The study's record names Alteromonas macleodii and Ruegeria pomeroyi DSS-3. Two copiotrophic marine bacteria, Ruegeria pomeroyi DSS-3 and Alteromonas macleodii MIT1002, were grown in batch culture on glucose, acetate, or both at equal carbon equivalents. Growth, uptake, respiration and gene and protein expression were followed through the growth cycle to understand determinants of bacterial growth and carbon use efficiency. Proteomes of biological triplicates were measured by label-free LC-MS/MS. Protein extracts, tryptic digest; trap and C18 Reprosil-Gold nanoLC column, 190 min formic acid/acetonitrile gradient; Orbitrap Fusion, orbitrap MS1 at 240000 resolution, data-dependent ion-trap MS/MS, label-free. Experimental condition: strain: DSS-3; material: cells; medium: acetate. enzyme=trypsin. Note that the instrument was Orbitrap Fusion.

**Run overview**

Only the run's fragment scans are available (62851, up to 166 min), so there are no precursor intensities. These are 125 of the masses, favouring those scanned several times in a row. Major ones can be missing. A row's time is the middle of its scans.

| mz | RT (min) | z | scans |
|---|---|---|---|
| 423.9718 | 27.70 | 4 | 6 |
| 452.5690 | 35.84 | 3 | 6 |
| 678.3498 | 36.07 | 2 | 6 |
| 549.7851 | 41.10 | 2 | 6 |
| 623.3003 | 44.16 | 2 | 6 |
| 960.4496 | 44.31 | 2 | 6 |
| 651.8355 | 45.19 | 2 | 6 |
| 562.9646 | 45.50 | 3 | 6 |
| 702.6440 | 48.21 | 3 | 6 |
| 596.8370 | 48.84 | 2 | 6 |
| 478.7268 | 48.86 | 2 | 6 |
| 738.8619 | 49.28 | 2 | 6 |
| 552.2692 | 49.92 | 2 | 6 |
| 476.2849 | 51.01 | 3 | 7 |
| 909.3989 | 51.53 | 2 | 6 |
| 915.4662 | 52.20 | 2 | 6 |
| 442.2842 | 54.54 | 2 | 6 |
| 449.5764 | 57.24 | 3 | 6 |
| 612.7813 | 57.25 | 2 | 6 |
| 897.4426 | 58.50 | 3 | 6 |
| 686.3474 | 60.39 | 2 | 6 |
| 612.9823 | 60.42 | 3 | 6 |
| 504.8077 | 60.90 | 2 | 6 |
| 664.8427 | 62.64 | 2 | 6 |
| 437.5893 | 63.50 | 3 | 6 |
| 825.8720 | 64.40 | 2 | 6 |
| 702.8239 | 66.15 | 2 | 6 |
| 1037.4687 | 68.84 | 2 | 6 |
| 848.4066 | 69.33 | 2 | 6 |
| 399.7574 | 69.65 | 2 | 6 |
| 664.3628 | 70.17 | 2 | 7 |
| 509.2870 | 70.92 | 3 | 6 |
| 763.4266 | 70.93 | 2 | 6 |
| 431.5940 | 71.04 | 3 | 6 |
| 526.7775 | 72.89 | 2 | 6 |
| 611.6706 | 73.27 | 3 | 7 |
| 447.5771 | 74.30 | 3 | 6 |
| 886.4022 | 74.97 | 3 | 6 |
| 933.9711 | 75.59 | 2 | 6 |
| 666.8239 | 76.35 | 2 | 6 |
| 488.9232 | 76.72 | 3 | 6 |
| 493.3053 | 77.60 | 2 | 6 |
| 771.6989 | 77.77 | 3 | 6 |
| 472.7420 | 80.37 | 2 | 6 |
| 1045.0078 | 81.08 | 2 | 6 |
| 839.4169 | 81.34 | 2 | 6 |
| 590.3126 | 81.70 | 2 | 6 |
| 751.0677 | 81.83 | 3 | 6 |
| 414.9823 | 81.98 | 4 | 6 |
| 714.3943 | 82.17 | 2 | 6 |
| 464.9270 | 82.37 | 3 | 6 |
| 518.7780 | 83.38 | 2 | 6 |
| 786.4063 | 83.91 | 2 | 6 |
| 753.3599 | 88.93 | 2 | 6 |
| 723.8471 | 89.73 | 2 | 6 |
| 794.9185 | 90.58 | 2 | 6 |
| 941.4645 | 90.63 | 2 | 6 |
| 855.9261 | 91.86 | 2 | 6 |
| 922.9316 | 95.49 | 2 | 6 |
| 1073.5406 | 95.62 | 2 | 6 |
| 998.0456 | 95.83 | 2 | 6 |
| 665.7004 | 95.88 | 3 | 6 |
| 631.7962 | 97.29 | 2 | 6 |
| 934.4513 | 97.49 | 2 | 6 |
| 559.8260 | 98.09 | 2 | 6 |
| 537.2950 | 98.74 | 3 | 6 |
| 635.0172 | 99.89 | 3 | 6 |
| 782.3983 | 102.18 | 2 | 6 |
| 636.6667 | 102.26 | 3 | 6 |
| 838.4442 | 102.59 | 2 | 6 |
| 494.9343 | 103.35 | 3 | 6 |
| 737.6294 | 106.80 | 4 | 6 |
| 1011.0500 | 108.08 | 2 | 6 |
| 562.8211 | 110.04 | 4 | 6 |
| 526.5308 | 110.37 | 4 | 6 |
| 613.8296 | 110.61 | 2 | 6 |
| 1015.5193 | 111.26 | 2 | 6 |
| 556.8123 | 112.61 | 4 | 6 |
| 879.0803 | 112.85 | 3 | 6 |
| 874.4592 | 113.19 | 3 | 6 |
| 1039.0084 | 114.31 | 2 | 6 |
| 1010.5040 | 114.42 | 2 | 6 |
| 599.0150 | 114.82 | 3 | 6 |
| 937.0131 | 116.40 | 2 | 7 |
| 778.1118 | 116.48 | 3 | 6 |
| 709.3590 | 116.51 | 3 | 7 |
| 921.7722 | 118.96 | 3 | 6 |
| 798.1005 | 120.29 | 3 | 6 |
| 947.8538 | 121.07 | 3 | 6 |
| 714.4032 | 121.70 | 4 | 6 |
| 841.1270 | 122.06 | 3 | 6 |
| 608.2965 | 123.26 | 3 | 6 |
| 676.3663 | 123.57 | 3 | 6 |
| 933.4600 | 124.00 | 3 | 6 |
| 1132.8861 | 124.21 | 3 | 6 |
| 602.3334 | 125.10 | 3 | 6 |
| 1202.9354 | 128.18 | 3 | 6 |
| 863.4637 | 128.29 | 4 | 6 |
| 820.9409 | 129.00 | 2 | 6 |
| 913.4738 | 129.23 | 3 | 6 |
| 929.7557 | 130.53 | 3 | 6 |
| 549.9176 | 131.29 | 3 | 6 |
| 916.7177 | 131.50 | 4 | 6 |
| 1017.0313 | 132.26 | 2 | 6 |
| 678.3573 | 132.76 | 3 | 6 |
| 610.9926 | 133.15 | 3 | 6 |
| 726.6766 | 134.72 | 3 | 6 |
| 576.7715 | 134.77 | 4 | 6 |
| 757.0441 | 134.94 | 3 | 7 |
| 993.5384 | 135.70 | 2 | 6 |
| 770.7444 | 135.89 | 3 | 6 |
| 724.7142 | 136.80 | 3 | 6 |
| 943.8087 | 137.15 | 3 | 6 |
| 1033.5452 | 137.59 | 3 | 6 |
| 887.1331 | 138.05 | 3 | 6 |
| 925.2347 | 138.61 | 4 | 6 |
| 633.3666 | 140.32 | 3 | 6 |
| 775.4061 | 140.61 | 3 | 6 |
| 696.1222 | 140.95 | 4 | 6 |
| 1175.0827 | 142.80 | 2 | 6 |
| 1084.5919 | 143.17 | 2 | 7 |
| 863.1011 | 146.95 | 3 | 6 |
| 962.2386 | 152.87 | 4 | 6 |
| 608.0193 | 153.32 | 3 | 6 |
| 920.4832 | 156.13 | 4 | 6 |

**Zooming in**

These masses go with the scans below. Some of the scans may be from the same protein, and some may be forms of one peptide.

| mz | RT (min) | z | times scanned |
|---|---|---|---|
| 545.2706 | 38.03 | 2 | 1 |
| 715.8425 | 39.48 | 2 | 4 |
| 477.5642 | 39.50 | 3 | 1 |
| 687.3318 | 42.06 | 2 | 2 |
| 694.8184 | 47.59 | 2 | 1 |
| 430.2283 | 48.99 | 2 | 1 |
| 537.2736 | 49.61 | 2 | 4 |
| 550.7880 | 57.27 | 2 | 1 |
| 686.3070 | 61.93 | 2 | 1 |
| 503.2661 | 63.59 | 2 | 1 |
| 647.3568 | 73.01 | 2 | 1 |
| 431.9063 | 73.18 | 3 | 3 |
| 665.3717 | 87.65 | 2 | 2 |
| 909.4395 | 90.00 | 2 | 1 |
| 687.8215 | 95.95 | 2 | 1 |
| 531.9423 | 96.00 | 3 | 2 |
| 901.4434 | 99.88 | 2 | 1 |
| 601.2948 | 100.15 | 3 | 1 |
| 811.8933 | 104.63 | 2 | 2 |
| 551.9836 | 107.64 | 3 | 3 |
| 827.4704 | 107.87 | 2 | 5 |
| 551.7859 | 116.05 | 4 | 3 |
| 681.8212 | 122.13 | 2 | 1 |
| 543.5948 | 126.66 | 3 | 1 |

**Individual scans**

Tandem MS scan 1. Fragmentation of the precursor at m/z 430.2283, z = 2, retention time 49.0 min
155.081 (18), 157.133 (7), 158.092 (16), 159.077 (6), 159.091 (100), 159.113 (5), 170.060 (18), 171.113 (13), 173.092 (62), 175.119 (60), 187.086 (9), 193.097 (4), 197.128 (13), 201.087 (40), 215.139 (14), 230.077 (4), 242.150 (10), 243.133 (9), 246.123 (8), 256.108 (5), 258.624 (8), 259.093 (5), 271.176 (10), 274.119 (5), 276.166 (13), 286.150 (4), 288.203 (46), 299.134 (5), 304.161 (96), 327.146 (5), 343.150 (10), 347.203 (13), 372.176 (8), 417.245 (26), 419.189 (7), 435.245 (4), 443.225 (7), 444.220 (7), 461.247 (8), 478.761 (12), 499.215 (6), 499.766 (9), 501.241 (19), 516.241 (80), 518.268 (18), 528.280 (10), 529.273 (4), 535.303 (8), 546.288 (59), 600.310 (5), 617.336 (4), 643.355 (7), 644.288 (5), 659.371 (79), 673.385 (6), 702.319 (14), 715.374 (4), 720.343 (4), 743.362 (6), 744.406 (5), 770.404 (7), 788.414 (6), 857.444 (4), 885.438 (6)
Labelled peaks:
- 158.09: y1-NH3
- 173.09: a2
- 175.12: y1
- 201.09: b2
- 271.18: y2-NH3
- 288.20: y2
- 372.18: int(EIE)
- 417.25: y3
- 528.28: y4-H2O
- 546.29: y4
- 659.37: y5
- 770.40: y6-H2O
- 788.41: y6
What it could be:
#1 AEIEELR (prob. 40%)
#2 AELEEIR (prob. 40%)
#3 AEIEEIR (prob. 20%)
I/L variants: identical fragment masses.
From: Aromatic amino acid aminotransferase (tyrB, Q5LM44)
Apparently also in the isolation window: IGAIKDRDEVVGNATR (4+, m/z 429.24): b2 171.11, b3 242.15, y2 276.17, y3 347.20, y4 461.25, y5 518.27, y6 617.34

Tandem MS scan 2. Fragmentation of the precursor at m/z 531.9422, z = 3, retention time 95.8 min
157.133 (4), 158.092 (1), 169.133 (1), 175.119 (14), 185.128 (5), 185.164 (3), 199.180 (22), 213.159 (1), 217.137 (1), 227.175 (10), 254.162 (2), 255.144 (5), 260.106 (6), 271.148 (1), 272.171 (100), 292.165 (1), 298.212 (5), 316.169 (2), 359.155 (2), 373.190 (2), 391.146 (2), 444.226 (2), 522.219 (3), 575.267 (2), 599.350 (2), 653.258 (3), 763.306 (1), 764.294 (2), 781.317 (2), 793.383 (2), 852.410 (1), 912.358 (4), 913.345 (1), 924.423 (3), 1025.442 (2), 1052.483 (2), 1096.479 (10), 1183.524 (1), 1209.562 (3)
Labelled peaks:
- 157.13: int(LA-CO)
- 158.09: y1-NH3
- 175.12: y1
- 185.13: int(LA)
- 199.18: a2
- 227.18: b2
- 254.16: y2-H2O
- 255.14: y2-NH3
- 260.11: int(MQ)
- 272.17: y2
- 292.17: int(YK)
- 298.21: b3
- 316.17: int(ALM)
- 359.16: int(KDD)
- 373.19: int(LMQ)
- 391.15: int(MQM)
- 444.23: int(ALMQ)
- 522.22: int(YKDD)
- 793.38: y6
- 924.42: y7
- 1052.48: y8
- 1183.52: y9
What it could be:
#1 ILALMQMYKDDPR (prob. 99%)
From: Aromatic amino acid aminotransferase (tyrB, Q5LM44)

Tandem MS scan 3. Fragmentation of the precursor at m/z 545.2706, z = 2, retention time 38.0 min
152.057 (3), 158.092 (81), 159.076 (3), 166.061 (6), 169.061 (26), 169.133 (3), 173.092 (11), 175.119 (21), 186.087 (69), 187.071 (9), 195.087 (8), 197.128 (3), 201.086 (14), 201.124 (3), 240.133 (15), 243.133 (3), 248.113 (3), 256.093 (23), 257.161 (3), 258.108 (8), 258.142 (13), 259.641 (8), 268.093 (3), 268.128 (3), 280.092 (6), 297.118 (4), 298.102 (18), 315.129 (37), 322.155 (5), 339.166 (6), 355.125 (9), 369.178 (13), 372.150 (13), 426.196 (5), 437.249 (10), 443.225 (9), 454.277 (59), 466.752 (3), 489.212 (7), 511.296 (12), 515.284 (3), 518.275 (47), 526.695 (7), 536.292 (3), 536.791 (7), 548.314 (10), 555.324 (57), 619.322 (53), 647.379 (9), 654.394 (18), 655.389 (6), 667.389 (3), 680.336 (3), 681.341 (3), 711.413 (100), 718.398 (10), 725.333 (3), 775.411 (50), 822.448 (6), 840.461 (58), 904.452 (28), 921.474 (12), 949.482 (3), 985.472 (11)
Labelled peaks:
- 158.09: a2
- 159.08: int(EG-CO)
- 169.06: b2-NH3
- 169.13: int(PV-CO)
- 173.09: int(AE-CO)
- 175.12: y1
- 186.09: b2
- 187.07: int(EG)
- 197.13: int(PV)
- 201.09: int(AE)
- 201.12: int(VT)
- 240.13: int(GVT-H2O)
- 258.11: int(AEG)
- 258.14: int(GVT)
- 297.12: b3-H2O
- 298.10: b3-NH3
- 315.13: b3
- 322.16: y2
- 355.13: b4-NH3
- 372.15: b4
- 454.28: y4-CH4SO
- 518.28: y4
- 555.32: y5-CH4SO
- 619.32: y5
- 654.39: y6-CH4SO
- 711.41: y7-CH4SO
- 775.41: y7
- 840.46: y8-CH4SO
- 904.45: y8
What it could be:
#1 NAEGVTPVM[Oxidation]R (prob. 99%)
From: Aromatic amino acid aminotransferase (tyrB, Q5LM44)

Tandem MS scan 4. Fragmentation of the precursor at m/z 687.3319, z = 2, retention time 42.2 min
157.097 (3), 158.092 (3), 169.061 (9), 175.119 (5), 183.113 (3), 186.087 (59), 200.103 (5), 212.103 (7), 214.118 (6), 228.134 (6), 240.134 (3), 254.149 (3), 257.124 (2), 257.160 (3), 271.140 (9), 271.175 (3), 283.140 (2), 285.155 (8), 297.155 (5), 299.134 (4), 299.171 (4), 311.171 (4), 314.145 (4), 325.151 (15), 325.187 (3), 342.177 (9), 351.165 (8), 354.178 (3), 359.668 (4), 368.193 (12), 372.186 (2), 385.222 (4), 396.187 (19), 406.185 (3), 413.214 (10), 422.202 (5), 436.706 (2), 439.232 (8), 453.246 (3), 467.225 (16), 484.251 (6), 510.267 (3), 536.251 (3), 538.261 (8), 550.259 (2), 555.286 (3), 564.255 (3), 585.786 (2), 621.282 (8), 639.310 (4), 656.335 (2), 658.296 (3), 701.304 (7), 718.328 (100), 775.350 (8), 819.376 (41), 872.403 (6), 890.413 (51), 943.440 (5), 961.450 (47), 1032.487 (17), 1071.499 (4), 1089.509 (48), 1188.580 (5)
Labelled peaks:
- 157.10: int(VG)
- 158.09: a2
- 169.06: b2-NH3
- 175.12: y1
- 186.09: b2
- 200.10: int(GAA)
- 212.10: int(PGG)
- 214.12: int(NV)
- 228.13: int(VGA)
- 257.16: a3
- 271.14: int(NVG)
- 285.16: b3
- 299.17: int(VGAA)
- 325.15: b4-NH3
- 342.18: b4
- 359.67: y8++
- 385.22: a5
- 396.19: b5-NH3
- 406.19: y4
- 413.21: b5
- 436.71: y10-H2O++
- 467.23: b6-NH3
- 484.25: b6
- 536.25: y13-H2O++
- 538.26: b7-NH3
- 555.29: b7
- 564.26: y6
- 585.79: y14-H2O++
- 621.28: y7
- 639.31: b8-NH3
- 656.34: b8
- 701.30: y8-NH3
- 718.33: y8
- 819.38: y9
- 872.40: y10-H2O
- 890.41: y10
- 943.44: y11-H2O
- 961.45: y11
- 1032.49: y12
- 1071.50: y13-H2O
- 1089.51: y13
- 1188.58: y14
What it could be:
#1 ANVGAAATPGGTGACR (prob. 98%)
From: Aromatic amino acid aminotransferase (tyrB, Q5LM44)

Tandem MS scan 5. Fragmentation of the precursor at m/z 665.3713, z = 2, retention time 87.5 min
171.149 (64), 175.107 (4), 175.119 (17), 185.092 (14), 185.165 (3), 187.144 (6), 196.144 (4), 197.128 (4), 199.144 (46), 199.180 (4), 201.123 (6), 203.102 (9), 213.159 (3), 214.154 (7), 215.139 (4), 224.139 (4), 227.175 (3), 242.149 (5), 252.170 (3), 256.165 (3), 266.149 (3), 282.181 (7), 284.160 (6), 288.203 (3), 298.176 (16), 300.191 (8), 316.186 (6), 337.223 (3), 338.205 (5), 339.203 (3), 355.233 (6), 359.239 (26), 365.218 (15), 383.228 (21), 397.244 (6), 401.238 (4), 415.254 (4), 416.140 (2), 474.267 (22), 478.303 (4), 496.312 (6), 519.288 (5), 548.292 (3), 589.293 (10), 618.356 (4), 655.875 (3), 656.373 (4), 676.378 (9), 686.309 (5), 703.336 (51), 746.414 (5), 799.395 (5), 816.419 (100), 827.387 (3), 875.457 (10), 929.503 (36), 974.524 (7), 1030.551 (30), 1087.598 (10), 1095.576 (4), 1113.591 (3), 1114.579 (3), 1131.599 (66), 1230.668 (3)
Labelled peaks:
- 171.15: a2
- 175.11: int(TT-CO)
- 175.12: y1
- 185.09: int(TT-H2O)
- 187.14: int(TI-CO)
- 197.13: int(TI-H2O)
- 199.14: b2
- 199.18: int(IL-CO)
- 201.12: int(VT)
- 203.10: int(TT)
- 215.14: int(TI)
- 227.18: int(IL)
- 282.18: b3-H2O
- 288.20: y2
- 298.18: int(TTI-H2O)
- 300.19: b3
- 316.19: int(TTI)
- 359.24: y3
- 383.23: b4-H2O
- 401.24: b4
- 415.25: int(VTTI)
- 416.14: int(NDDA)
- 474.27: y4
- 496.31: b5-H2O
- 589.29: y5
- 686.31: y6-NH3
- 703.34: y6
- 799.40: y7-NH3
- 816.42: y7
- 929.50: y8
- 1030.55: y9
- 1113.59: y10-H2O
- 1114.58: y10-NH3
- 1131.60: y10
- 1230.67: y11
What it could be:
#1 VVTTILNDDALR (prob. 99%)
From: Aromatic amino acid aminotransferase (tyrB, Q5LM44)
Apparently also in the isolation window: QLLVEQVTGSVR (2+, m/z 664.88): b2 242.15, b3 355.23, y5 519.29, y6 618.36, y7 746.41, y8 875.46, y9 974.52

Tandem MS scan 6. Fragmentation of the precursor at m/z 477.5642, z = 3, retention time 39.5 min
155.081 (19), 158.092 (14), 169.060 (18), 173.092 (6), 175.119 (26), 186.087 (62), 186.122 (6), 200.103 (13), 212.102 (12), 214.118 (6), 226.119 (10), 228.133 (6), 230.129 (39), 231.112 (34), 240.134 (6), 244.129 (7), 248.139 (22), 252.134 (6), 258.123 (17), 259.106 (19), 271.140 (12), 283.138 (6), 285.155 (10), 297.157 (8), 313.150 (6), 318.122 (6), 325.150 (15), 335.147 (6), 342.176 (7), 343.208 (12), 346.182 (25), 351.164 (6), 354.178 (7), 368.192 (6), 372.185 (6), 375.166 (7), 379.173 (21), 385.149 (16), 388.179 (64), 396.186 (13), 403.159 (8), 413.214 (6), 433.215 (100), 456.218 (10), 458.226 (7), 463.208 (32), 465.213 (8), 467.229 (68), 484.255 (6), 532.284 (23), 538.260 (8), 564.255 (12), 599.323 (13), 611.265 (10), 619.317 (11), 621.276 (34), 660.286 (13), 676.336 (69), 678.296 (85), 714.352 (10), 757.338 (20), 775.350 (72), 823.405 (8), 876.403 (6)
Relative to scan 4, this peptide measures about 57.02 Da heavier. Recurring here: scan 4's b2, b3, b4, b5, b6 and y1. Moved by the same mass, divided by the ion's charge: scan 4's y4 to 463.21, y6 to 621.28, y7 to 678.30, y8 to 775.35, y8++ to 388.18.
Labelled peaks:
- 155.08: int(PG)
- 158.09: a2
- 169.06: b2-NH3
- 173.09: int(AT)
- 175.12: y1
- 186.09: b2
- 186.12: int(NV-CO)
- 200.10: int(GAA)
- 212.10: int(PGG)
- 214.12: int(NV)
- 226.12: int(AAT-H2O)
- 228.13: int(VGA)
- 244.13: int(AAT)
- 271.14: int(NVG)
- 285.16: b3
- 313.15: int(TPGG)
- 318.12: y2-NH3
- 325.15: b4-NH3
- 335.15: y2
- 342.18: b4
- 379.17: y8-H2O++
- 388.18: y8++
- 396.19: b5-NH3
- 413.21: b5
- 463.21: y4
- 465.21: y10-H2O++
- 467.23: b6-NH3
- 484.26: b6
- 538.26: b7-NH3
- 564.26: y5
- 621.28: y6
- 660.29: y7-H2O
- 678.30: y7
- 757.34: y8-H2O
- 775.35: y8
- 876.40: y9
What it could be:
#1 ANVGAAATPGGTGAC[Carbamidomethyl]R (prob. 99%)
From: Aromatic amino acid aminotransferase (tyrB, Q5LM44)
Apparently also in the isolation window: QFGSVSGGGR (2+, m/z 476.24): y4 346.18, y5 433.22, y6 532.28, y7 619.32, y8 676.34, y9 823.41

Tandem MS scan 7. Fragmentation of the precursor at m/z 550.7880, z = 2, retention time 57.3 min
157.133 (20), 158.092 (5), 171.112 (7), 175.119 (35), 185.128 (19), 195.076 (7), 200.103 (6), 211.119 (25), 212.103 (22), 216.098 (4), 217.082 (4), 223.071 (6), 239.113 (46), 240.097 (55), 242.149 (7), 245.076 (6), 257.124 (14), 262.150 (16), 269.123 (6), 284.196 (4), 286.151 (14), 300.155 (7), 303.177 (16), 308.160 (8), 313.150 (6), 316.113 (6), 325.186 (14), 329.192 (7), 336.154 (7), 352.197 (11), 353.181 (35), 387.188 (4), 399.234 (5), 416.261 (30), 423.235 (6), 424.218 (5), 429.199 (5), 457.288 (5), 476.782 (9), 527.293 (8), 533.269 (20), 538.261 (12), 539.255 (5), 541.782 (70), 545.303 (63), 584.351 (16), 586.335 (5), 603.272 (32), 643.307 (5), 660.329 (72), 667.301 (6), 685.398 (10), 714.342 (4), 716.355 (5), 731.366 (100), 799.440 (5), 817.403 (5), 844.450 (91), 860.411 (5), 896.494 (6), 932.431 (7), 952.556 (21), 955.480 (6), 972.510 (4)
Labelled peaks:
- 158.09: y1-NH3
- 175.12: y1
- 217.08: int(DE-CO)
- 239.11: b2-H2O
- 240.10: b2-NH3
- 242.15: int(QL)
- 245.08: int(DE)
- 257.12: b2
- 286.15: y2-NH3
- 300.16: int(LAD)
- 303.18: y2
- 316.11: int(ADE)
- 352.20: b3-H2O
- 353.18: b3-NH3
- 399.23: y3-NH3
- 416.26: y3
- 423.24: b4-H2O
- 424.22: b4-NH3
- 429.20: int(LADE)
- 527.29: y4-H2O
- 538.26: b5-H2O
- 541.78: precursor-H2O++
- 545.30: y4
- 643.31: y5-NH3
- 660.33: y5
- 667.30: b6-H2O
- 714.34: y6-NH3
- 731.37: y6
- 844.45: y7
- 955.48: y8-NH3
- 972.51: y8
What it could be:
#1 QQLADELQR (prob. 99%)
From: Aromatic amino acid aminotransferase (tyrB, Q5LM44)
Apparently also in the isolation window: ALVAQSQPGLVEKPGR (3+, m/z 550.65): b2 185.13, b3 284.20, y3 329.19, y4 457.29, y6 685.40, y9 952.56

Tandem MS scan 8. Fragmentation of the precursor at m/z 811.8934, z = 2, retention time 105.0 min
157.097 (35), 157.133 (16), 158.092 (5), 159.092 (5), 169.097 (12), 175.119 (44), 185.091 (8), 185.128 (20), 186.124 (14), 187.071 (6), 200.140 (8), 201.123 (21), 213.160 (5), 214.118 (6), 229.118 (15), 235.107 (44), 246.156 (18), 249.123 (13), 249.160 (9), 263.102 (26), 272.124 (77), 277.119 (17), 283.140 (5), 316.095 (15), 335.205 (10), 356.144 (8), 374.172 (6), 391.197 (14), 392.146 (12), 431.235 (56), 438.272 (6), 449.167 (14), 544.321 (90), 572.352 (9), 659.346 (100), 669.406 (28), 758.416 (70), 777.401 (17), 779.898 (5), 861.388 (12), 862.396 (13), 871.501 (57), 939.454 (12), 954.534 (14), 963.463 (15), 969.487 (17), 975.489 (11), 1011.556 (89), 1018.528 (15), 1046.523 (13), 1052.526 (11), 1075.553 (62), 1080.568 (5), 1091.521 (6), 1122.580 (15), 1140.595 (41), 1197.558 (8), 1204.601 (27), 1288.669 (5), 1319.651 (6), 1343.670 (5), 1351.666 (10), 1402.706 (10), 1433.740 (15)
Labelled peaks:
- 157.10: b2
- 158.09: y1-NH3
- 175.12: y1
- 187.07: int(EG)
- 201.12: int(DL-CO)
- 213.16: int(LV)
- 229.12: int(DL)
- 235.11: int(DF-CO)
- 246.16: y2
- 249.12: int(FE-CO)
- 263.10: int(DF)
- 272.12: b3
- 277.12: int(FE)
- 392.15: int(DFE)
- 431.24: y4
- 449.17: int(DFEG)
- 544.32: y5
- 659.35: y6
- 758.42: y7
- 779.90: precursor-CH4SO++
- 871.50: y8
- 954.53: y9-CH4SO
- 1011.56: y10-CH4SO
- 1018.53: y9
- 1075.55: y10
- 1140.60: y11-CH4SO
- 1204.60: y11
- 1351.67: y12
What it could be:
#1 GVDFEGM[Oxidation]LVDLGQAR (prob. 99%)
From: Aromatic amino acid aminotransferase (tyrB, Q5LM44)

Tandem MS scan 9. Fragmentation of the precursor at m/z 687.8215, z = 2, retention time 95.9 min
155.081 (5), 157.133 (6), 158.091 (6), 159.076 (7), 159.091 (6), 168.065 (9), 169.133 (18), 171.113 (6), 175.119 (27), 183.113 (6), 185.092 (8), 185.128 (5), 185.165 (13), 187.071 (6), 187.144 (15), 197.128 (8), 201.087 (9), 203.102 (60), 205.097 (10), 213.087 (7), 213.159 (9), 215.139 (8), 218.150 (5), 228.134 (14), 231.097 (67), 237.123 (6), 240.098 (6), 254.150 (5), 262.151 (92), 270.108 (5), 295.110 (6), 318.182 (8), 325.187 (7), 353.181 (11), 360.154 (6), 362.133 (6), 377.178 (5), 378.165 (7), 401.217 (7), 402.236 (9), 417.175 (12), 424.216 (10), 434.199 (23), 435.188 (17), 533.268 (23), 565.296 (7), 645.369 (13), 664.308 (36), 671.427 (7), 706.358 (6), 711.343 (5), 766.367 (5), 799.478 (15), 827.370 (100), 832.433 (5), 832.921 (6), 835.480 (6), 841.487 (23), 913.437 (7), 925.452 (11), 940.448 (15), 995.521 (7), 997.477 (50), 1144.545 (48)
Labelled peaks:
- 158.09: y1-NH3
- 171.11: int(GI)
- 175.12: y1
- 203.10: a2
- 205.10: int(FG)
- 213.09: b2-H2O
- 231.10: b2
- 262.15: y2
- 295.11: int(YM)
- 318.18: int(FGI)
- 360.15: b3-H2O
- 377.18: y3
- 378.17: b3
- 417.18: b4-H2O
- 434.20: y4
- 435.19: b4
- 533.27: y5
- 664.31: y6
- 827.37: y7
- 940.45: y8
- 997.48: y9
- 1144.55: y10
What it could be:
#1 TEFGIYMVGDSR (prob. 99%)
From: Aromatic amino acid aminotransferase (tyrB, Q5LM44)

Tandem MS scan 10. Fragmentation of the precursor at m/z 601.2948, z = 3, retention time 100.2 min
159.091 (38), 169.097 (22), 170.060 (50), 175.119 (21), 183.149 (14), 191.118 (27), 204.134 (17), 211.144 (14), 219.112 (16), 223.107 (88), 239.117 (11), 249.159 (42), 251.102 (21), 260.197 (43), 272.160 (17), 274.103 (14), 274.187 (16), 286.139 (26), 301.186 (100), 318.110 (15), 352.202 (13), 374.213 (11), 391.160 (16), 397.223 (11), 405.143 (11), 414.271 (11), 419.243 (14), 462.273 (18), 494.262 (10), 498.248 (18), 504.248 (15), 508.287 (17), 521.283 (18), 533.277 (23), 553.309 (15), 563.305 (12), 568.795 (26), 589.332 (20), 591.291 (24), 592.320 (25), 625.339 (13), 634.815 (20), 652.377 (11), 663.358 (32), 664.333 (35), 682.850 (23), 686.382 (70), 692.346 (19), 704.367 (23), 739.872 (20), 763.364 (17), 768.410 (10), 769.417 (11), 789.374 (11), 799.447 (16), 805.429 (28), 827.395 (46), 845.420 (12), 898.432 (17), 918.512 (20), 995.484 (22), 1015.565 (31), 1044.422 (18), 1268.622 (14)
Labelled peaks:
- 223.11: a2
- 251.10: b2
- 260.20: y2
- 272.16: int(TGL)
- 274.10: int(SDA)
- 286.14: int(IGD)
- 318.11: int(DAM)
- 374.21: y3-NH3
- 391.16: b4-H2O
- 405.14: int(SDAM)
- 462.27: y4
- 498.25: y9++
- 504.25: b5-H2O
- 664.33: y6
- 789.37: b8-H2O
- 827.40: y7
- 898.43: y8
- 995.48: y9
What it could be:
#1 SYTGLIGDPAYSDAMIK (prob. 90%)
From: Aromatic amino acid aminotransferase (tyrB, Q5LM44)
Apparently also in the isolation window: RAPVEVFHEALDNIKPSVEVR (4+, m/z 602.08): y1 175.12, y2 274.19, b5 553.31, y5 589.33, b6 652.38, y6 686.38, b7 799.45

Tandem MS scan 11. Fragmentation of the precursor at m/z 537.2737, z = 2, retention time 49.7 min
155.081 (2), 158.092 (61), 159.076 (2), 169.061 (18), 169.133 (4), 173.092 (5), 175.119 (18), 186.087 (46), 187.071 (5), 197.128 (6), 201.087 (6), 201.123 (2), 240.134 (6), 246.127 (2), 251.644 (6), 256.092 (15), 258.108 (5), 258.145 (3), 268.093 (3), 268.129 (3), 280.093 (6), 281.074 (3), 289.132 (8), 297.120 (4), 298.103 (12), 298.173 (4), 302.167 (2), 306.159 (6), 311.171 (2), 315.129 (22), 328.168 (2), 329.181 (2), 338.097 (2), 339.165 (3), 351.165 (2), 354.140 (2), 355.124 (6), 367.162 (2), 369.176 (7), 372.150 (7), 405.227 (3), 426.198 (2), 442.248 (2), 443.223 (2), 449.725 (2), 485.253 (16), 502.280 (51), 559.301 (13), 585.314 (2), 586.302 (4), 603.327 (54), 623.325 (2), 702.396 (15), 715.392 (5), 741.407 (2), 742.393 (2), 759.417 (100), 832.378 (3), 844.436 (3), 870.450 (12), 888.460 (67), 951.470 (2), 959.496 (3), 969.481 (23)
Relative to scan 3, the neutral mass is about 15.99 Da lighter. Shared peaks include scan 3's b2, b3, b4 and y1. Shifted by that mass: that scan's y2 to 306.16, y4 to 502.28, y5 to 603.33, y7 to 759.42, y8 to 888.46.
Labelled peaks:
- 158.09: a2
- 159.08: int(EG-CO)
- 169.06: b2-NH3
- 169.13: int(PV-CO)
- 173.09: int(AE-CO)
- 175.12: y1
- 186.09: b2
- 187.07: int(EG)
- 197.13: int(PV)
- 201.09: int(AE)
- 201.12: int(VT)
- 240.13: int(GVT-H2O)
- 258.11: int(AEG)
- 258.15: int(GVT)
- 289.13: y2-NH3
- 297.12: b3-H2O
- 298.10: b3-NH3
- 298.17: int(VTP)
- 302.17: y5++
- 306.16: y2
- 315.13: b3
- 328.17: int(PVM)
- 354.14: b4-H2O
- 355.12: b4-NH3
- 372.15: b4
- 405.23: y3
- 485.25: y4-NH3
- 502.28: y4
- 585.31: y5-H2O
- 586.30: y5-NH3
- 603.33: y5
- 702.40: y6
- 741.41: y7-H2O
- 742.39: y7-NH3
- 759.42: y7
- 870.45: y8-H2O
- 888.46: y8
- 959.50: y9
What it could be:
#1 NAEGVTPVMR (prob. 99%)
From: Aromatic amino acid aminotransferase (tyrB, Q5LM44)

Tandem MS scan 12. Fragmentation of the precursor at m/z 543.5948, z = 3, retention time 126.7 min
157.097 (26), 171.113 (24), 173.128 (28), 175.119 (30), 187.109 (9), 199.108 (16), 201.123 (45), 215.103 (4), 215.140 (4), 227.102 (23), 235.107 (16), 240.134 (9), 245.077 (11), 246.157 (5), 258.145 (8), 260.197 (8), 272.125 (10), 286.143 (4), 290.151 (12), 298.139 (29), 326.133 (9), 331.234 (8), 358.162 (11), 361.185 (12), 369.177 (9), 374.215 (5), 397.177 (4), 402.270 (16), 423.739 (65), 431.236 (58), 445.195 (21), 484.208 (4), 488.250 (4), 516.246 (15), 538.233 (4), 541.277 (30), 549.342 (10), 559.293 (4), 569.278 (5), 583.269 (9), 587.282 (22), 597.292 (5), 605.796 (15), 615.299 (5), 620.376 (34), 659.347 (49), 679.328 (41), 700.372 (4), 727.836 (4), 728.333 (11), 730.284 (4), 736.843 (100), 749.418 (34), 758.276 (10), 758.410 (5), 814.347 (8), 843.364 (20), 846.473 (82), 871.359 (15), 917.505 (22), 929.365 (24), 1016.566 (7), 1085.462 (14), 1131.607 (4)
Relative to scan 8, this peptide measures about 5.99 Da heavier. The peaks in common include that scan's b2, b3, y1, y2, y4, y6 and y7.
Labelled peaks:
- 157.10: b2
- 175.12: y1
- 246.16: y2
- 272.13: b3
- 374.22: y3
- 431.24: y4
- 597.29: y11-NH3++
- 605.80: y11++
- 659.35: y6
- 679.33: y12++
- 727.84: y13-H2O++
- 728.33: y13-NH3++
- 730.28: a7
- 736.84: y13++
- 758.28: b7
- 758.41: y7
- 843.36: a8
- 871.36: b8
- 1085.46: b10
What it could be:
#1 GVDFEGMLVDLGQAR with a sodium ion in place of a proton (+21.982 Da) (unlocalised) (prob. 90%)
From: Aromatic amino acid aminotransferase (tyrB, Q5LM44)

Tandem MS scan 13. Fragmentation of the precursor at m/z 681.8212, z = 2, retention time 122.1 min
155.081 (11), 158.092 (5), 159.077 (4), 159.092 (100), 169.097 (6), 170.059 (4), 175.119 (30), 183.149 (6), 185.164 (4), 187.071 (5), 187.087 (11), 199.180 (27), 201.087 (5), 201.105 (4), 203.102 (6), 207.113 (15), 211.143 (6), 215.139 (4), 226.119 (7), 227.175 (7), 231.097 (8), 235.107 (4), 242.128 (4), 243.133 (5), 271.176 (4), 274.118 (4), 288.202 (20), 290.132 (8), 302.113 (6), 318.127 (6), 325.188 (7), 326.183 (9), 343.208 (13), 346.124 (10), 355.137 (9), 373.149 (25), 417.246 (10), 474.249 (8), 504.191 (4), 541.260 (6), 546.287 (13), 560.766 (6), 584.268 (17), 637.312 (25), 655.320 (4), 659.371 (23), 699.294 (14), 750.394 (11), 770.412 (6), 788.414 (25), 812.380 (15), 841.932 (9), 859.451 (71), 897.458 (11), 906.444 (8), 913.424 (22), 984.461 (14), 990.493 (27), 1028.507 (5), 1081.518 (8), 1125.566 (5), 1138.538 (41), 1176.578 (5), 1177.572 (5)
Labelled peaks:
- 158.09: y1-NH3
- 159.08: a2
- 159.09: immonium W
- 175.12: y1
- 187.07: b2
- 201.09: int(AE)
- 215.14: int(EL-CO)
- 243.13: int(EL)
- 271.18: y2-NH3
- 274.12: int(DW-CO)
- 288.20: y2
- 290.13: int(WM-CO)
- 302.11: int(DW)
- 318.13: int(WM)
- 355.14: b3-H2O
- 373.15: b3
- 417.25: y3
- 504.19: b4
- 546.29: y4
- 659.37: y5
- 788.41: y6
- 859.45: y7
- 990.49: y8
- 1176.58: y9
- 1177.57: y9 13C
What it could be:
#1 ADWMAELEEIR (prob. 99%)
From: Aromatic amino acid aminotransferase (tyrB, Q5LM44)

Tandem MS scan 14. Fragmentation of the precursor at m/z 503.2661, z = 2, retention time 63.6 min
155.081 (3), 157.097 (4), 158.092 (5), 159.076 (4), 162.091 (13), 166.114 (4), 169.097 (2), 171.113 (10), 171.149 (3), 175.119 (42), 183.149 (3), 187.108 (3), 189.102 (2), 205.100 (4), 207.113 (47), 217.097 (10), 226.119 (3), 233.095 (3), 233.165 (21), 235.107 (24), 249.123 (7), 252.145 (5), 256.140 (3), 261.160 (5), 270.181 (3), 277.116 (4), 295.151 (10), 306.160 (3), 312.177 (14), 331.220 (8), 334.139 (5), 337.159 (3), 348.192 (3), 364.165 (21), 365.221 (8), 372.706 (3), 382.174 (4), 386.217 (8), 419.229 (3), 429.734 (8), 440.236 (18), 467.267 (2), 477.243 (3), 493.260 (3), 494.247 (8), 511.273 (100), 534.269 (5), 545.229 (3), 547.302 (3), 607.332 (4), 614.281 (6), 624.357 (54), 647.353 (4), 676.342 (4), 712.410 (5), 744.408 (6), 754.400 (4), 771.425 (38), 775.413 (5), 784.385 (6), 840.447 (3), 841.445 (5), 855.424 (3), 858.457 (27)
Labelled peaks:
- 158.09: y1-NH3
- 175.12: y1
- 207.11: a2
- 217.10: b2-H2O
- 233.17: int(FI-CO)
- 235.11: b2
- 256.14: y4++
- 261.16: int(FI)
- 295.15: y2-NH3
- 312.18: y2
- 337.16: int(AQH)
- 348.19: int(SFI)
- 364.17: b3-H2O
- 382.17: b3
- 386.22: y6++
- 419.23: int(SFIA)
- 429.73: y7++
- 440.24: y3
- 493.26: y4-H2O
- 494.25: y4-NH3
- 511.27: y4
- 607.33: y5-NH3
- 624.36: y5
- 676.34: b6-H2O
- 754.40: y6-NH3
- 771.43: y6
- 840.45: y7-H2O
- 858.46: y7
What it could be:
#1 FSFIAQHR (prob. 99%)
From: Aromatic amino acid aminotransferase (tyrB, Q5LM44)

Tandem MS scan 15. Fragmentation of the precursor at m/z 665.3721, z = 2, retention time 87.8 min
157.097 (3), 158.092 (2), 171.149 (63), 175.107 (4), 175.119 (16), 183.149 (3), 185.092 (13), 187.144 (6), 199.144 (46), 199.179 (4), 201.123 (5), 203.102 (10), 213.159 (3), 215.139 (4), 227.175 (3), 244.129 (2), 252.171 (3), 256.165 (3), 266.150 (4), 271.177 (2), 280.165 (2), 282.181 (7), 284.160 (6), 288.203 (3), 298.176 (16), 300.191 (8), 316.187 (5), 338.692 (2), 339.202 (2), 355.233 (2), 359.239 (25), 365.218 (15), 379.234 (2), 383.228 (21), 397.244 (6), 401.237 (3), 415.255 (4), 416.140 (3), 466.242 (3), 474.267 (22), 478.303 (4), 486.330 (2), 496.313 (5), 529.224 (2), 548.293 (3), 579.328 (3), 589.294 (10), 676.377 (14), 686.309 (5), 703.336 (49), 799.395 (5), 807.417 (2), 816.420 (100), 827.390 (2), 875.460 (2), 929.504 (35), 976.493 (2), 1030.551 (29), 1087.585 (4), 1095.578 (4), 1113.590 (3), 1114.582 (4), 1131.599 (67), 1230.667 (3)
Same precursor as scan 5 and at about the same time. Recurring here: that scan's y4, y5, y6, y7, y8, y9, y10 and y11.
Labelled peaks:
- 158.09: y1-NH3
- 171.15: a2
- 175.11: int(TT-CO)
- 175.12: y1
- 185.09: int(TT-H2O)
- 187.14: int(TI-CO)
- 199.14: b2
- 199.18: int(IL-CO)
- 201.12: int(VT)
- 203.10: int(TT)
- 215.14: int(TI)
- 227.18: int(IL)
- 271.18: y2-NH3
- 282.18: b3-H2O
- 288.20: y2
- 298.18: int(TTI-H2O)
- 300.19: b3
- 316.19: int(TTI)
- 359.24: y3
- 383.23: b4-H2O
- 401.24: b4
- 415.26: int(VTTI)
- 416.14: int(NDDA)
- 474.27: y4
- 496.31: b5-H2O
- 589.29: y5
- 686.31: y6-NH3
- 703.34: y6
- 799.40: y7-NH3
- 816.42: y7
- 929.50: y8
- 1030.55: y9
- 1113.59: y10-H2O
- 1114.58: y10-NH3
- 1131.60: y10
- 1230.67: y11
What it could be:
#1 VVTTILNDDALR (prob. 99%)
From: Aromatic amino acid aminotransferase (tyrB, Q5LM44)

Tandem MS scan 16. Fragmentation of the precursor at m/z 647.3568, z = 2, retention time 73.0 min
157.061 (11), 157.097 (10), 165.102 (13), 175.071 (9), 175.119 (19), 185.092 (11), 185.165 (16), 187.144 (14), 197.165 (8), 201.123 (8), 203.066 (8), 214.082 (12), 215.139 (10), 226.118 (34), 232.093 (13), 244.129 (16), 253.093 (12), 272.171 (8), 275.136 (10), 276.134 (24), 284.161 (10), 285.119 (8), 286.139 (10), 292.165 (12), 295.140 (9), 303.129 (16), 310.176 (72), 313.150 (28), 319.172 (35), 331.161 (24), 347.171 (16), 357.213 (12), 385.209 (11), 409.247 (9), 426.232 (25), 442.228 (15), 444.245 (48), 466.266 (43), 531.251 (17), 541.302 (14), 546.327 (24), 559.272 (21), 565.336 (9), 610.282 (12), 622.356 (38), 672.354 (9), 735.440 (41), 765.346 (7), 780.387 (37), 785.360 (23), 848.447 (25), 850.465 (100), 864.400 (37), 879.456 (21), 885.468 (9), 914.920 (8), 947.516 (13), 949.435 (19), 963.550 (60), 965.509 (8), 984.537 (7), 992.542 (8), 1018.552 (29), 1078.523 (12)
Labelled peaks:
- 157.10: int(GV)
- 175.07: a2
- 203.07: b2
- 244.13: int(DK)
- 286.14: int(DLG)
- 292.17: y2-H2O
- 310.18: y2
- 313.15: b3-H2O
- 331.16: b3
- 357.21: int(DKI)
- 385.21: int(DLGV)
- 409.25: y3
- 426.23: b4-H2O
- 444.25: b4
- 466.27: y4
- 546.33: y10++
- 559.27: b5
- 565.34: y5
- 622.36: y6
- 672.35: b6
- 735.44: y7
- 850.47: y8
- 885.47: b9
- 963.55: y9
- 984.54: b10
What it could be:
#1 SDKIDLGVGVYK (prob. 99%)
From: Aromatic amino acid aminotransferase (tyrB, Q5LM44)
Apparently also in the isolation window: SSGALVGLYQDGK (2+, m/z 647.83): b3 232.09, b4 303.13, y5 610.28, y7 780.39, b9 848.45, y8 879.46, y9 992.54

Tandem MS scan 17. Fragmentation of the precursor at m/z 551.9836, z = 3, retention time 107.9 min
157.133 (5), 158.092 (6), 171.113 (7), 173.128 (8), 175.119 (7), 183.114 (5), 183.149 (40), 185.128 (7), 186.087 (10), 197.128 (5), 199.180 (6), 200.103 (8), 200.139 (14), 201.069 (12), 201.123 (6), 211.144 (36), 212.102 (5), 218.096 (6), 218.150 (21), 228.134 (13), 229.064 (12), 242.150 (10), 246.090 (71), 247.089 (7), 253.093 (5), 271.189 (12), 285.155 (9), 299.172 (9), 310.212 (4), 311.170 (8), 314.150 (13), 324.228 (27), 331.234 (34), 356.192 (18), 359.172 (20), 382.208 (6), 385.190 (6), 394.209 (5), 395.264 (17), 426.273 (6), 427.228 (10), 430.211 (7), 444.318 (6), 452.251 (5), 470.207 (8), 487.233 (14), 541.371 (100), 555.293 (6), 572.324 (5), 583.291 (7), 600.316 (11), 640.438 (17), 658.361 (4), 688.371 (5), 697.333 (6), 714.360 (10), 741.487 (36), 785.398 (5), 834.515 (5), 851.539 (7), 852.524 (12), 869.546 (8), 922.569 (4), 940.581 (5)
Labelled peaks:
- 157.13: int(IA-CO)
- 158.09: int(NA-CO)
- 171.11: int(GL)
- 183.15: int(PI-CO)
- 185.13: int(IA)
- 186.09: int(NA)
- 197.13: int(VP)
- 200.10: int(AQ)
- 200.14: y2-H2O
- 201.12: y2-NH3
- 211.14: int(PI)
- 218.10: a2
- 218.15: y2
- 228.13: int(NI)
- 229.06: b2-NH3
- 242.15: int(IAG)
- 246.09: b2
- 271.19: y5++
- 285.16: int(GLN)
- 299.17: int(NIA)
- 310.21: int(VPI)
- 324.23: int(PIL)
- 331.23: y3
- 356.19: int(NIAG)
- 359.17: b3
- 395.26: int(PILA)
- 426.27: y8-H2O++
- 427.23: int(LNAQ)
- 430.21: b4
- 444.32: y4
- 470.21: b5-NH3
- 487.23: b5
- 541.37: y5
- 572.32: a6
- 583.29: b6-NH3
- 600.32: b6
- 640.44: y6
- 697.33: b7-NH3
- 714.36: b7
- 741.49: y7
- 785.40: b8
- 851.54: y8-H2O
- 852.52: y8-NH3
- 869.55: y8
- 922.57: y9-H2O
- 940.58: y9
What it could be:
#1 MNIAGLNAQTVPILAK (prob. 99%)
From: Aromatic amino acid aminotransferase (tyrB, Q5LM44)

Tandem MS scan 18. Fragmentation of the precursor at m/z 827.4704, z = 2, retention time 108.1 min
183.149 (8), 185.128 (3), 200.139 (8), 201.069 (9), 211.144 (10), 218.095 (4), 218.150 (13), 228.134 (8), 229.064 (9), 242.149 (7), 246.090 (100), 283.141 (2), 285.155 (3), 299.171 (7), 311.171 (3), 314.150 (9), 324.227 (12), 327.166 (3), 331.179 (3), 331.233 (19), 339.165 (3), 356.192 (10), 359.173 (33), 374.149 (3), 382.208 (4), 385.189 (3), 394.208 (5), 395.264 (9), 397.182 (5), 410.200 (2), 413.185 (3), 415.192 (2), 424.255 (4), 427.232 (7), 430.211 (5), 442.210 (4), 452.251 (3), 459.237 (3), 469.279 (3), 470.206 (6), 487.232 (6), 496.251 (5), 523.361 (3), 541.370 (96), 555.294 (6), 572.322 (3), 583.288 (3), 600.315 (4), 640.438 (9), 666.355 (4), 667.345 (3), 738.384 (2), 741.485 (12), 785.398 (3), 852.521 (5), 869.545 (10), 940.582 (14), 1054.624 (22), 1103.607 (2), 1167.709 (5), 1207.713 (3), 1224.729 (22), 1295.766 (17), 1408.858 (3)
Same neutral mass as scan 17, in a different charge state and at about the same time. The peaks in common include scan 17's b8, y2, y3, y5, y6, y7, y8 and y9.
Labelled peaks:
- 183.15: int(PI-CO)
- 185.13: int(IA)
- 200.14: y2-H2O
- 211.14: int(PI)
- 218.10: a2
- 218.15: y2
- 228.13: int(NI)
- 229.06: b2-NH3
- 242.15: int(IAG)
- 246.09: b2
- 285.16: int(GLN)
- 299.17: int(NIA)
- 324.23: int(PIL)
- 331.18: a3
- 331.23: y3
- 356.19: int(NIAG)
- 359.17: b3
- 395.26: int(PILA)
- 413.19: b4-NH3
- 415.19: int(NAQT)
- 427.23: int(LNAQ)
- 430.21: b4
- 459.24: a5
- 470.21: b5-NH3
- 487.23: b5
- 541.37: y5
- 572.32: a6
- 583.29: b6-NH3
- 600.32: b6
- 640.44: y6
- 741.49: y7
- 785.40: b8
- 852.52: y8-NH3
- 869.55: y8
- 940.58: y9
- 1054.62: y10
- 1167.71: y11
- 1207.71: y12-NH3
- 1224.73: y12
- 1295.77: y13
- 1408.86: y14
What it could be:
#1 MNIAGLNAQTVPILAK (prob. 99%)
From: Aromatic amino acid aminotransferase (tyrB, Q5LM44)

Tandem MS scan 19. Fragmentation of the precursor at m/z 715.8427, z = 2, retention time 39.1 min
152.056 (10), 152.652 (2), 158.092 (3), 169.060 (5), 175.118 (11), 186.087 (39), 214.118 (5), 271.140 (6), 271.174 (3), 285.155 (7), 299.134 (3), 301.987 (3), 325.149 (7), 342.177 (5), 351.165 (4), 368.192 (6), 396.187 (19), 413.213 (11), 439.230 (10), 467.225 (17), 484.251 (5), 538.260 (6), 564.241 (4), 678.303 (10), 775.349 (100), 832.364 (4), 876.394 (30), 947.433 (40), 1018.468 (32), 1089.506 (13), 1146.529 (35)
Same neutral mass as scan 6, in a different charge state and at about the same time. Shared peaks include scan 6's b3, b4, b5, b6, y1, y7, y8 and y9.
Labelled peaks:
- 158.09: a2
- 169.06: b2-NH3
- 175.12: y1
- 186.09: b2
- 214.12: int(NV)
- 271.14: int(NVG)
- 285.16: b3
- 325.15: b4-NH3
- 342.18: b4
- 396.19: b5-NH3
- 413.21: b5
- 467.23: b6-NH3
- 484.25: b6
- 538.26: b7-NH3
- 678.30: y7
- 775.35: y8
- 876.39: y9
- 947.43: y10
- 1018.47: y11
- 1089.51: y12
- 1146.53: y13
What it could be:
#1 ANVGAAATPGGTGAC[Carbamidomethyl]R (prob. 98%)
From: Aromatic amino acid aminotransferase (tyrB, Q5LM44)

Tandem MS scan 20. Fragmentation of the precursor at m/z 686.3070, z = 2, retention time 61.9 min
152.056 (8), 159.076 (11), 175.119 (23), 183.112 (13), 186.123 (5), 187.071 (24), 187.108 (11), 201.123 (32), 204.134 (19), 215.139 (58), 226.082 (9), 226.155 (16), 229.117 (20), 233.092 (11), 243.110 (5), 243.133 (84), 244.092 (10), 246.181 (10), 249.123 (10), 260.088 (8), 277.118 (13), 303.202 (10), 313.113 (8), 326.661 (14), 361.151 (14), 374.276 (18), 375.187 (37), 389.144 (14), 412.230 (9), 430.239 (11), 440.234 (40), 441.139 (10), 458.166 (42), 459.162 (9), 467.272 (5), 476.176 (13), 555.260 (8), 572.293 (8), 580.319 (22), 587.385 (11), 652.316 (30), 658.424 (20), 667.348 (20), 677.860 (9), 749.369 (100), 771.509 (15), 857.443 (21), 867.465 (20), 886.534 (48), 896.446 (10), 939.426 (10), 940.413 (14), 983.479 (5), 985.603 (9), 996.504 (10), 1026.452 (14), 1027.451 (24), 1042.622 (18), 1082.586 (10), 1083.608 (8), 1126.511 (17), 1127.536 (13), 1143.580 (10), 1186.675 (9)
Labelled peaks:
- 175.12: y1
- 226.08: b2
- 326.66: y6++
- 361.15: a3
- 375.19: y7++
- 389.14: b3
- 440.23: y4
- 458.17: b4-H2O
- 476.18: b4
- 555.26: y5
- 652.32: y6
- 749.37: y7
- 896.45: y8
- 983.48: y9
What it could be:
#1 [Gln->pyro-Glu]-QNYSFPPDHGAR (prob. 99%)
From: Aromatic amino acid aminotransferase (tyrB, Q5LM44)
Apparently also in the isolation window: EVFESLSPAHQK (2+, m/z 686.34): b2 229.12, y3 412.23, y5 580.32, y6 667.35, y8 867.47, y9 996.50, y10 1143.58

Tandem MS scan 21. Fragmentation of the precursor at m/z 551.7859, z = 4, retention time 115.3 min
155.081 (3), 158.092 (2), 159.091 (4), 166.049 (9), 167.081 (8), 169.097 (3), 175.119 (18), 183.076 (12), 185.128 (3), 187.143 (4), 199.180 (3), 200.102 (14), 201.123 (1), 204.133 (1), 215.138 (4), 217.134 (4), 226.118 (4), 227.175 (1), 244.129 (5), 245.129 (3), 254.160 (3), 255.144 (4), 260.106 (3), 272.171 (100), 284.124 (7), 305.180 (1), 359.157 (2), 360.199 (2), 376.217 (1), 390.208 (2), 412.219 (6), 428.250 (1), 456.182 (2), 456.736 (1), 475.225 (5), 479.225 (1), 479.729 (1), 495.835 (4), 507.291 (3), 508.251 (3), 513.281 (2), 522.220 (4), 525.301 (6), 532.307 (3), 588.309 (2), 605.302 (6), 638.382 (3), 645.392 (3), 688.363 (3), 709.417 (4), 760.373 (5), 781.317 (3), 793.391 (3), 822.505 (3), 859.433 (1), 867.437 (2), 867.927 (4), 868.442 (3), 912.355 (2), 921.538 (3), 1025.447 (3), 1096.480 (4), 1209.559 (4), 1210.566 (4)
Compared with scan 2, this peptide measures about 610.31 Da heavier. The peaks in common include that scan's y1, y2 and y6.
Labelled peaks:
- 158.09: y1-NH3
- 169.10: int(PA)
- 175.12: y1
- 183.08: b2-NH3
- 185.13: int(LA)
- 199.18: int(IL-CO)
- 200.10: b2
- 226.12: int(QP)
- 227.18: int(IL)
- 244.13: int(DK)
- 254.16: y2-H2O
- 255.14: y2-NH3
- 260.11: int(MQ)
- 272.17: y2
- 284.12: int(PAD)
- 359.16: int(KDD)
- 412.22: int(PADK)
- 428.25: int(ADKI)
- 522.22: int(YKDD)
- 525.30: int(PADKI)
- 638.38: int(PADKIL)
- 793.39: y6
What it could be:
#1 AQPADKILALMQMYKDDPR (prob. 60%)
From: Aromatic amino acid aminotransferase (tyrB, Q5LM44), if the peptide is right

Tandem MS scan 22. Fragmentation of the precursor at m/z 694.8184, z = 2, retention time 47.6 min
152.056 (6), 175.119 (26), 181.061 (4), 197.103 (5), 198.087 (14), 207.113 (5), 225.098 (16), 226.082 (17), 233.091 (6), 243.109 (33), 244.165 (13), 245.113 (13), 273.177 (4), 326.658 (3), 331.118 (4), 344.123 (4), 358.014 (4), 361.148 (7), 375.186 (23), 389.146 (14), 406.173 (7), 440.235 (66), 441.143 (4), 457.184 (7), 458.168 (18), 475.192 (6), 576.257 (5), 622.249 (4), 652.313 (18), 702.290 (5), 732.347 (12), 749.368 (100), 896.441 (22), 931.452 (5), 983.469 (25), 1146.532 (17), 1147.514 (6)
Compared with scan 20, the neutral mass is about 17.02 Da heavier. Shared peaks include that scan's y1, y4, y6, y6++, y7, y7++, y8 and y9. Shifted by that mass: scan 20's b2 to 243.11, b3 to 406.17.
Labelled peaks:
- 175.12: y1
- 225.10: b2-H2O
- 226.08: b2-NH3
- 243.11: b2
- 326.66: y6++
- 375.19: y7++
- 389.15: b3-NH3
- 406.17: b3
- 440.24: y4
- 475.19: b4-H2O
- 652.31: y6
- 732.35: y7-NH3
- 749.37: y7
- 896.44: y8
- 983.47: y9
- 1146.53: y10
What it could be:
#1 QNYSFPPDHGAR (prob. 99%)
From: Aromatic amino acid aminotransferase (tyrB, Q5LM44)

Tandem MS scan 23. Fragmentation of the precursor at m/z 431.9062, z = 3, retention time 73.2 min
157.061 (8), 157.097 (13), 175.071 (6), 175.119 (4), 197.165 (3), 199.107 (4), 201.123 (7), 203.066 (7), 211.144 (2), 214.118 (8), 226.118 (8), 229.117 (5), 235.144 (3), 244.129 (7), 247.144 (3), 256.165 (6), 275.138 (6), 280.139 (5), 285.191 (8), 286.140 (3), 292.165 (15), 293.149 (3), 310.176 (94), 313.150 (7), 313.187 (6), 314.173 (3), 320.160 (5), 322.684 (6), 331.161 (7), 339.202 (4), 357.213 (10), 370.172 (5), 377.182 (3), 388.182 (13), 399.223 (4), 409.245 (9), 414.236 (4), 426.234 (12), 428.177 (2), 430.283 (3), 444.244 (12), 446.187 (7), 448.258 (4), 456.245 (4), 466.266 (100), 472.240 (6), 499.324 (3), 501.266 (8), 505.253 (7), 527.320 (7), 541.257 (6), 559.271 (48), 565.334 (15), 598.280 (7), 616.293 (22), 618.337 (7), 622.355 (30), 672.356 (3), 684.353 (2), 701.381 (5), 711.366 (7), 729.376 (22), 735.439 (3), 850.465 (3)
Same neutral mass as scan 16, at another charge and at about the same time. Recurring here: scan 16's b6, y2, y3, y4, y5, y6, y7 and y8.
Labelled peaks:
- 157.10: int(GV)
- 175.07: a2
- 201.12: int(ID-CO)
- 203.07: b2
- 214.12: int(GVG)
- 229.12: int(ID)
- 244.13: int(DK)
- 256.17: int(VGV)
- 280.14: b5++
- 286.14: int(DLG)
- 292.17: y2-H2O
- 293.15: y2-NH3
- 310.18: y2
- 313.15: b3-H2O
- 313.19: int(GVGV)
- 320.16: int(GVY)
- 331.16: b3
- 357.21: int(DKI)
- 399.22: int(IDLG)
- 409.25: y3
- 426.23: precursor-NH3+++
- 444.24: b4
- 448.26: y4-H2O
- 466.27: y4
- 472.24: int(DKID)
- 541.26: b5-H2O
- 559.27: b5
- 565.33: y5
- 622.36: y6
- 672.36: b6
- 701.38: a7
- 711.37: b7-H2O
- 729.38: b7
- 735.44: y7
- 850.47: y8
What it could be:
#1 SDKIDLGVGVYK (prob. 99%)
From: Aromatic amino acid aminotransferase (tyrB, Q5LM44)

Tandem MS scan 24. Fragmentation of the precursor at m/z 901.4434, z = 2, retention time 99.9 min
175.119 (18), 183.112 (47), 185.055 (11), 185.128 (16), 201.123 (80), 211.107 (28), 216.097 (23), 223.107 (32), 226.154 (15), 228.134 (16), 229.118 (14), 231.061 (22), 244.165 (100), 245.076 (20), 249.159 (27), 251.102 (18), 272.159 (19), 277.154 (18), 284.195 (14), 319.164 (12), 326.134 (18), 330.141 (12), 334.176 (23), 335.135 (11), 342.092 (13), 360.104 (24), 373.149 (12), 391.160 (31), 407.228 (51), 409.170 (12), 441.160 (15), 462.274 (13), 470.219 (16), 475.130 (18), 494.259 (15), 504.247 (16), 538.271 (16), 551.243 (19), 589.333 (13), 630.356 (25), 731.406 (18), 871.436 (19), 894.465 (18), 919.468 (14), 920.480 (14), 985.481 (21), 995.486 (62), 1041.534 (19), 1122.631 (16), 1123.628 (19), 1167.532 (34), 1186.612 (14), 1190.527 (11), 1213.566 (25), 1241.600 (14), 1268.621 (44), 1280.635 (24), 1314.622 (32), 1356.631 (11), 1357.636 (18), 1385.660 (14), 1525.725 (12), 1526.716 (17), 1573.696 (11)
Same neutral mass as scan 10, at another charge and at about the same time. Shared peaks include scan 10's b2, y4 and y9.
Labelled peaks:
- 223.11: a2
- 251.10: b2
- 391.16: b4-H2O
- 409.17: b4
- 462.27: y4
- 504.25: b5-H2O
- 995.49: y9
- 1167.53: y11
What it could be:
#1 SYTGLIGDPAYSDAMIK (prob. 90%)
From: Aromatic amino acid aminotransferase (tyrB, Q5LM44)
Apparently also in the isolation window: EVDDEDLNGYLMYPK (2+, m/z 900.90): b2 229.12, y2 244.17, y3 407.23, y4 538.27, y7 871.44, y8 985.48

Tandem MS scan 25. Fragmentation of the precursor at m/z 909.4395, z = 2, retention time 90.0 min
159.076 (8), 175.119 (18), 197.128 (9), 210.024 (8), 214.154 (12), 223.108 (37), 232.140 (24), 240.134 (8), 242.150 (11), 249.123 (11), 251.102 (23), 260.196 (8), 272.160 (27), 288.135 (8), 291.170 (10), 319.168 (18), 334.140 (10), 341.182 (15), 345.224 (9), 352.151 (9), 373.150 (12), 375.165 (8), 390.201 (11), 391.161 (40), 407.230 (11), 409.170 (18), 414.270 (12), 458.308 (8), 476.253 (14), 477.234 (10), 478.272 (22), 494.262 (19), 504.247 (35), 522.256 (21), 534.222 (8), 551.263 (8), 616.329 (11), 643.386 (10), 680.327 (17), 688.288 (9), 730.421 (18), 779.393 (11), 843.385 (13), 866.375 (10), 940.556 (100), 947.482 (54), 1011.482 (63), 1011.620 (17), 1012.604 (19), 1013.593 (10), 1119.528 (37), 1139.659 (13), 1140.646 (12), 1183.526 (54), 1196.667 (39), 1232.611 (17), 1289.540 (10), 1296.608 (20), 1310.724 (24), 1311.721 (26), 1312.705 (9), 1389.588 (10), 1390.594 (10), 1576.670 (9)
Against scan 24, the neutral mass is about 15.99 Da heavier. Recurring here: scan 24's b2 and b4. Shifted by that mass: scan 24's y4 to 478.27, y9 to 1011.48, y11 to 1183.53.
Labelled peaks:
- 223.11: a2
- 251.10: b2
- 260.20: y2
- 272.16: int(TGL)
- 334.14: b3-H2O
- 352.15: b3
- 390.20: y3-NH3
- 391.16: b4-H2O
- 407.23: y3
- 409.17: b4
- 414.27: y4-CH4SO
- 478.27: y4
- 494.26: a5
- 504.25: b5-H2O
- 522.26: b5
- 534.22: int(PAYSD)
- 616.33: y6-CH4SO
- 680.33: y6
- 779.39: y7-CH4SO
- 843.39: y7
- 947.48: y9-CH4SO
- 1011.48: y9
- 1119.53: y11-CH4SO
- 1183.53: y11
- 1232.61: y12-CH4SO
- 1296.61: y12
What it could be:
#1 SYTGLIGDPAYSDAM[Oxidation]IK (prob. 90%)
From: Aromatic amino acid aminotransferase (tyrB, Q5LM44)
Apparently also in the isolation window: FTGSLNGQAPISGQLIGR (2+, m/z 908.49): y1 175.12, y2 232.14, b2 249.12, y3 345.22, y4 458.31, y6 643.39, y7 730.42, y9 940.56, y12 1196.67

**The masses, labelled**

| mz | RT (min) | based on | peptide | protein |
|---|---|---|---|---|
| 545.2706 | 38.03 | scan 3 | NAEGVTPVM[Oxidation]R | tyrB |
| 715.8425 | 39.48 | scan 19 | ANVGAAATPGGTGAC[Carbamidomethyl]R | tyrB |
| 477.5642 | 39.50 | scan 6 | ANVGAAATPGGTGAC[Carbamidomethyl]R | tyrB |
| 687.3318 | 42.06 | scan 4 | ANVGAAATPGGTGACR | tyrB |
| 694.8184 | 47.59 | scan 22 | QNYSFPPDHGAR | tyrB |
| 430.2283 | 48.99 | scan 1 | AEIEELR (I or L uncertain) | tyrB |
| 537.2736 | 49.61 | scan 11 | NAEGVTPVMR | tyrB |
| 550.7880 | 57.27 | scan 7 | QQLADELQR | tyrB |
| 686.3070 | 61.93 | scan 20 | [Gln->pyro-Glu]-QNYSFPPDHGAR | tyrB |
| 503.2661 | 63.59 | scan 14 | FSFIAQHR | tyrB |
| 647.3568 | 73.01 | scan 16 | SDKIDLGVGVYK | tyrB |
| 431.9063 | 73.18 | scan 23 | SDKIDLGVGVYK | tyrB |
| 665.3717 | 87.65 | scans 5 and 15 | VVTTILNDDALR | tyrB |
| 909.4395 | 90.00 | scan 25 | SYTGLIGDPAYSDAM[Oxidation]IK | tyrB |
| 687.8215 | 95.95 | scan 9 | TEFGIYMVGDSR | tyrB |
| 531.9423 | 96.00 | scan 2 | ILALMQMYKDDPR | tyrB |
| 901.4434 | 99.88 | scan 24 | SYTGLIGDPAYSDAMIK | tyrB |
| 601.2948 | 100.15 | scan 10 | SYTGLIGDPAYSDAMIK | tyrB |
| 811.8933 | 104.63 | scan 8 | GVDFEGM[Oxidation]LVDLGQAR | tyrB |
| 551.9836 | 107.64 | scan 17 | MNIAGLNAQTVPILAK | tyrB |
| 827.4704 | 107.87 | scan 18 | MNIAGLNAQTVPILAK | tyrB |
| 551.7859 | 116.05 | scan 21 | AQPADKILALMQMYKDDPR (uncertain) | tyrB, if the peptide is right |
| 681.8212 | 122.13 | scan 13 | ADWMAELEEIR | tyrB |
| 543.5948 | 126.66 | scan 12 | GVDFEGMLVDLGQAR, carrying a sodium ion in place of a proton (+21.982 Da) at an undetermined site | tyrB |

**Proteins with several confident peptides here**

- Scans 1, 2, 3, 4, 5, 6, 7, 8, 9, 10, 11, 12, 13, 14, 15, 16, 17, 18, 19, 20, 22, 23, 24 and 25: 14 peptides of Aromatic amino acid aminotransferase (tyrB, Q5LM44). These scans cover residues 13-47, 64-80, 90-105, 153-167, 278-312, 320-328, 335-342 and 360-387 of its 394 residues. Scan 21 may belong here too.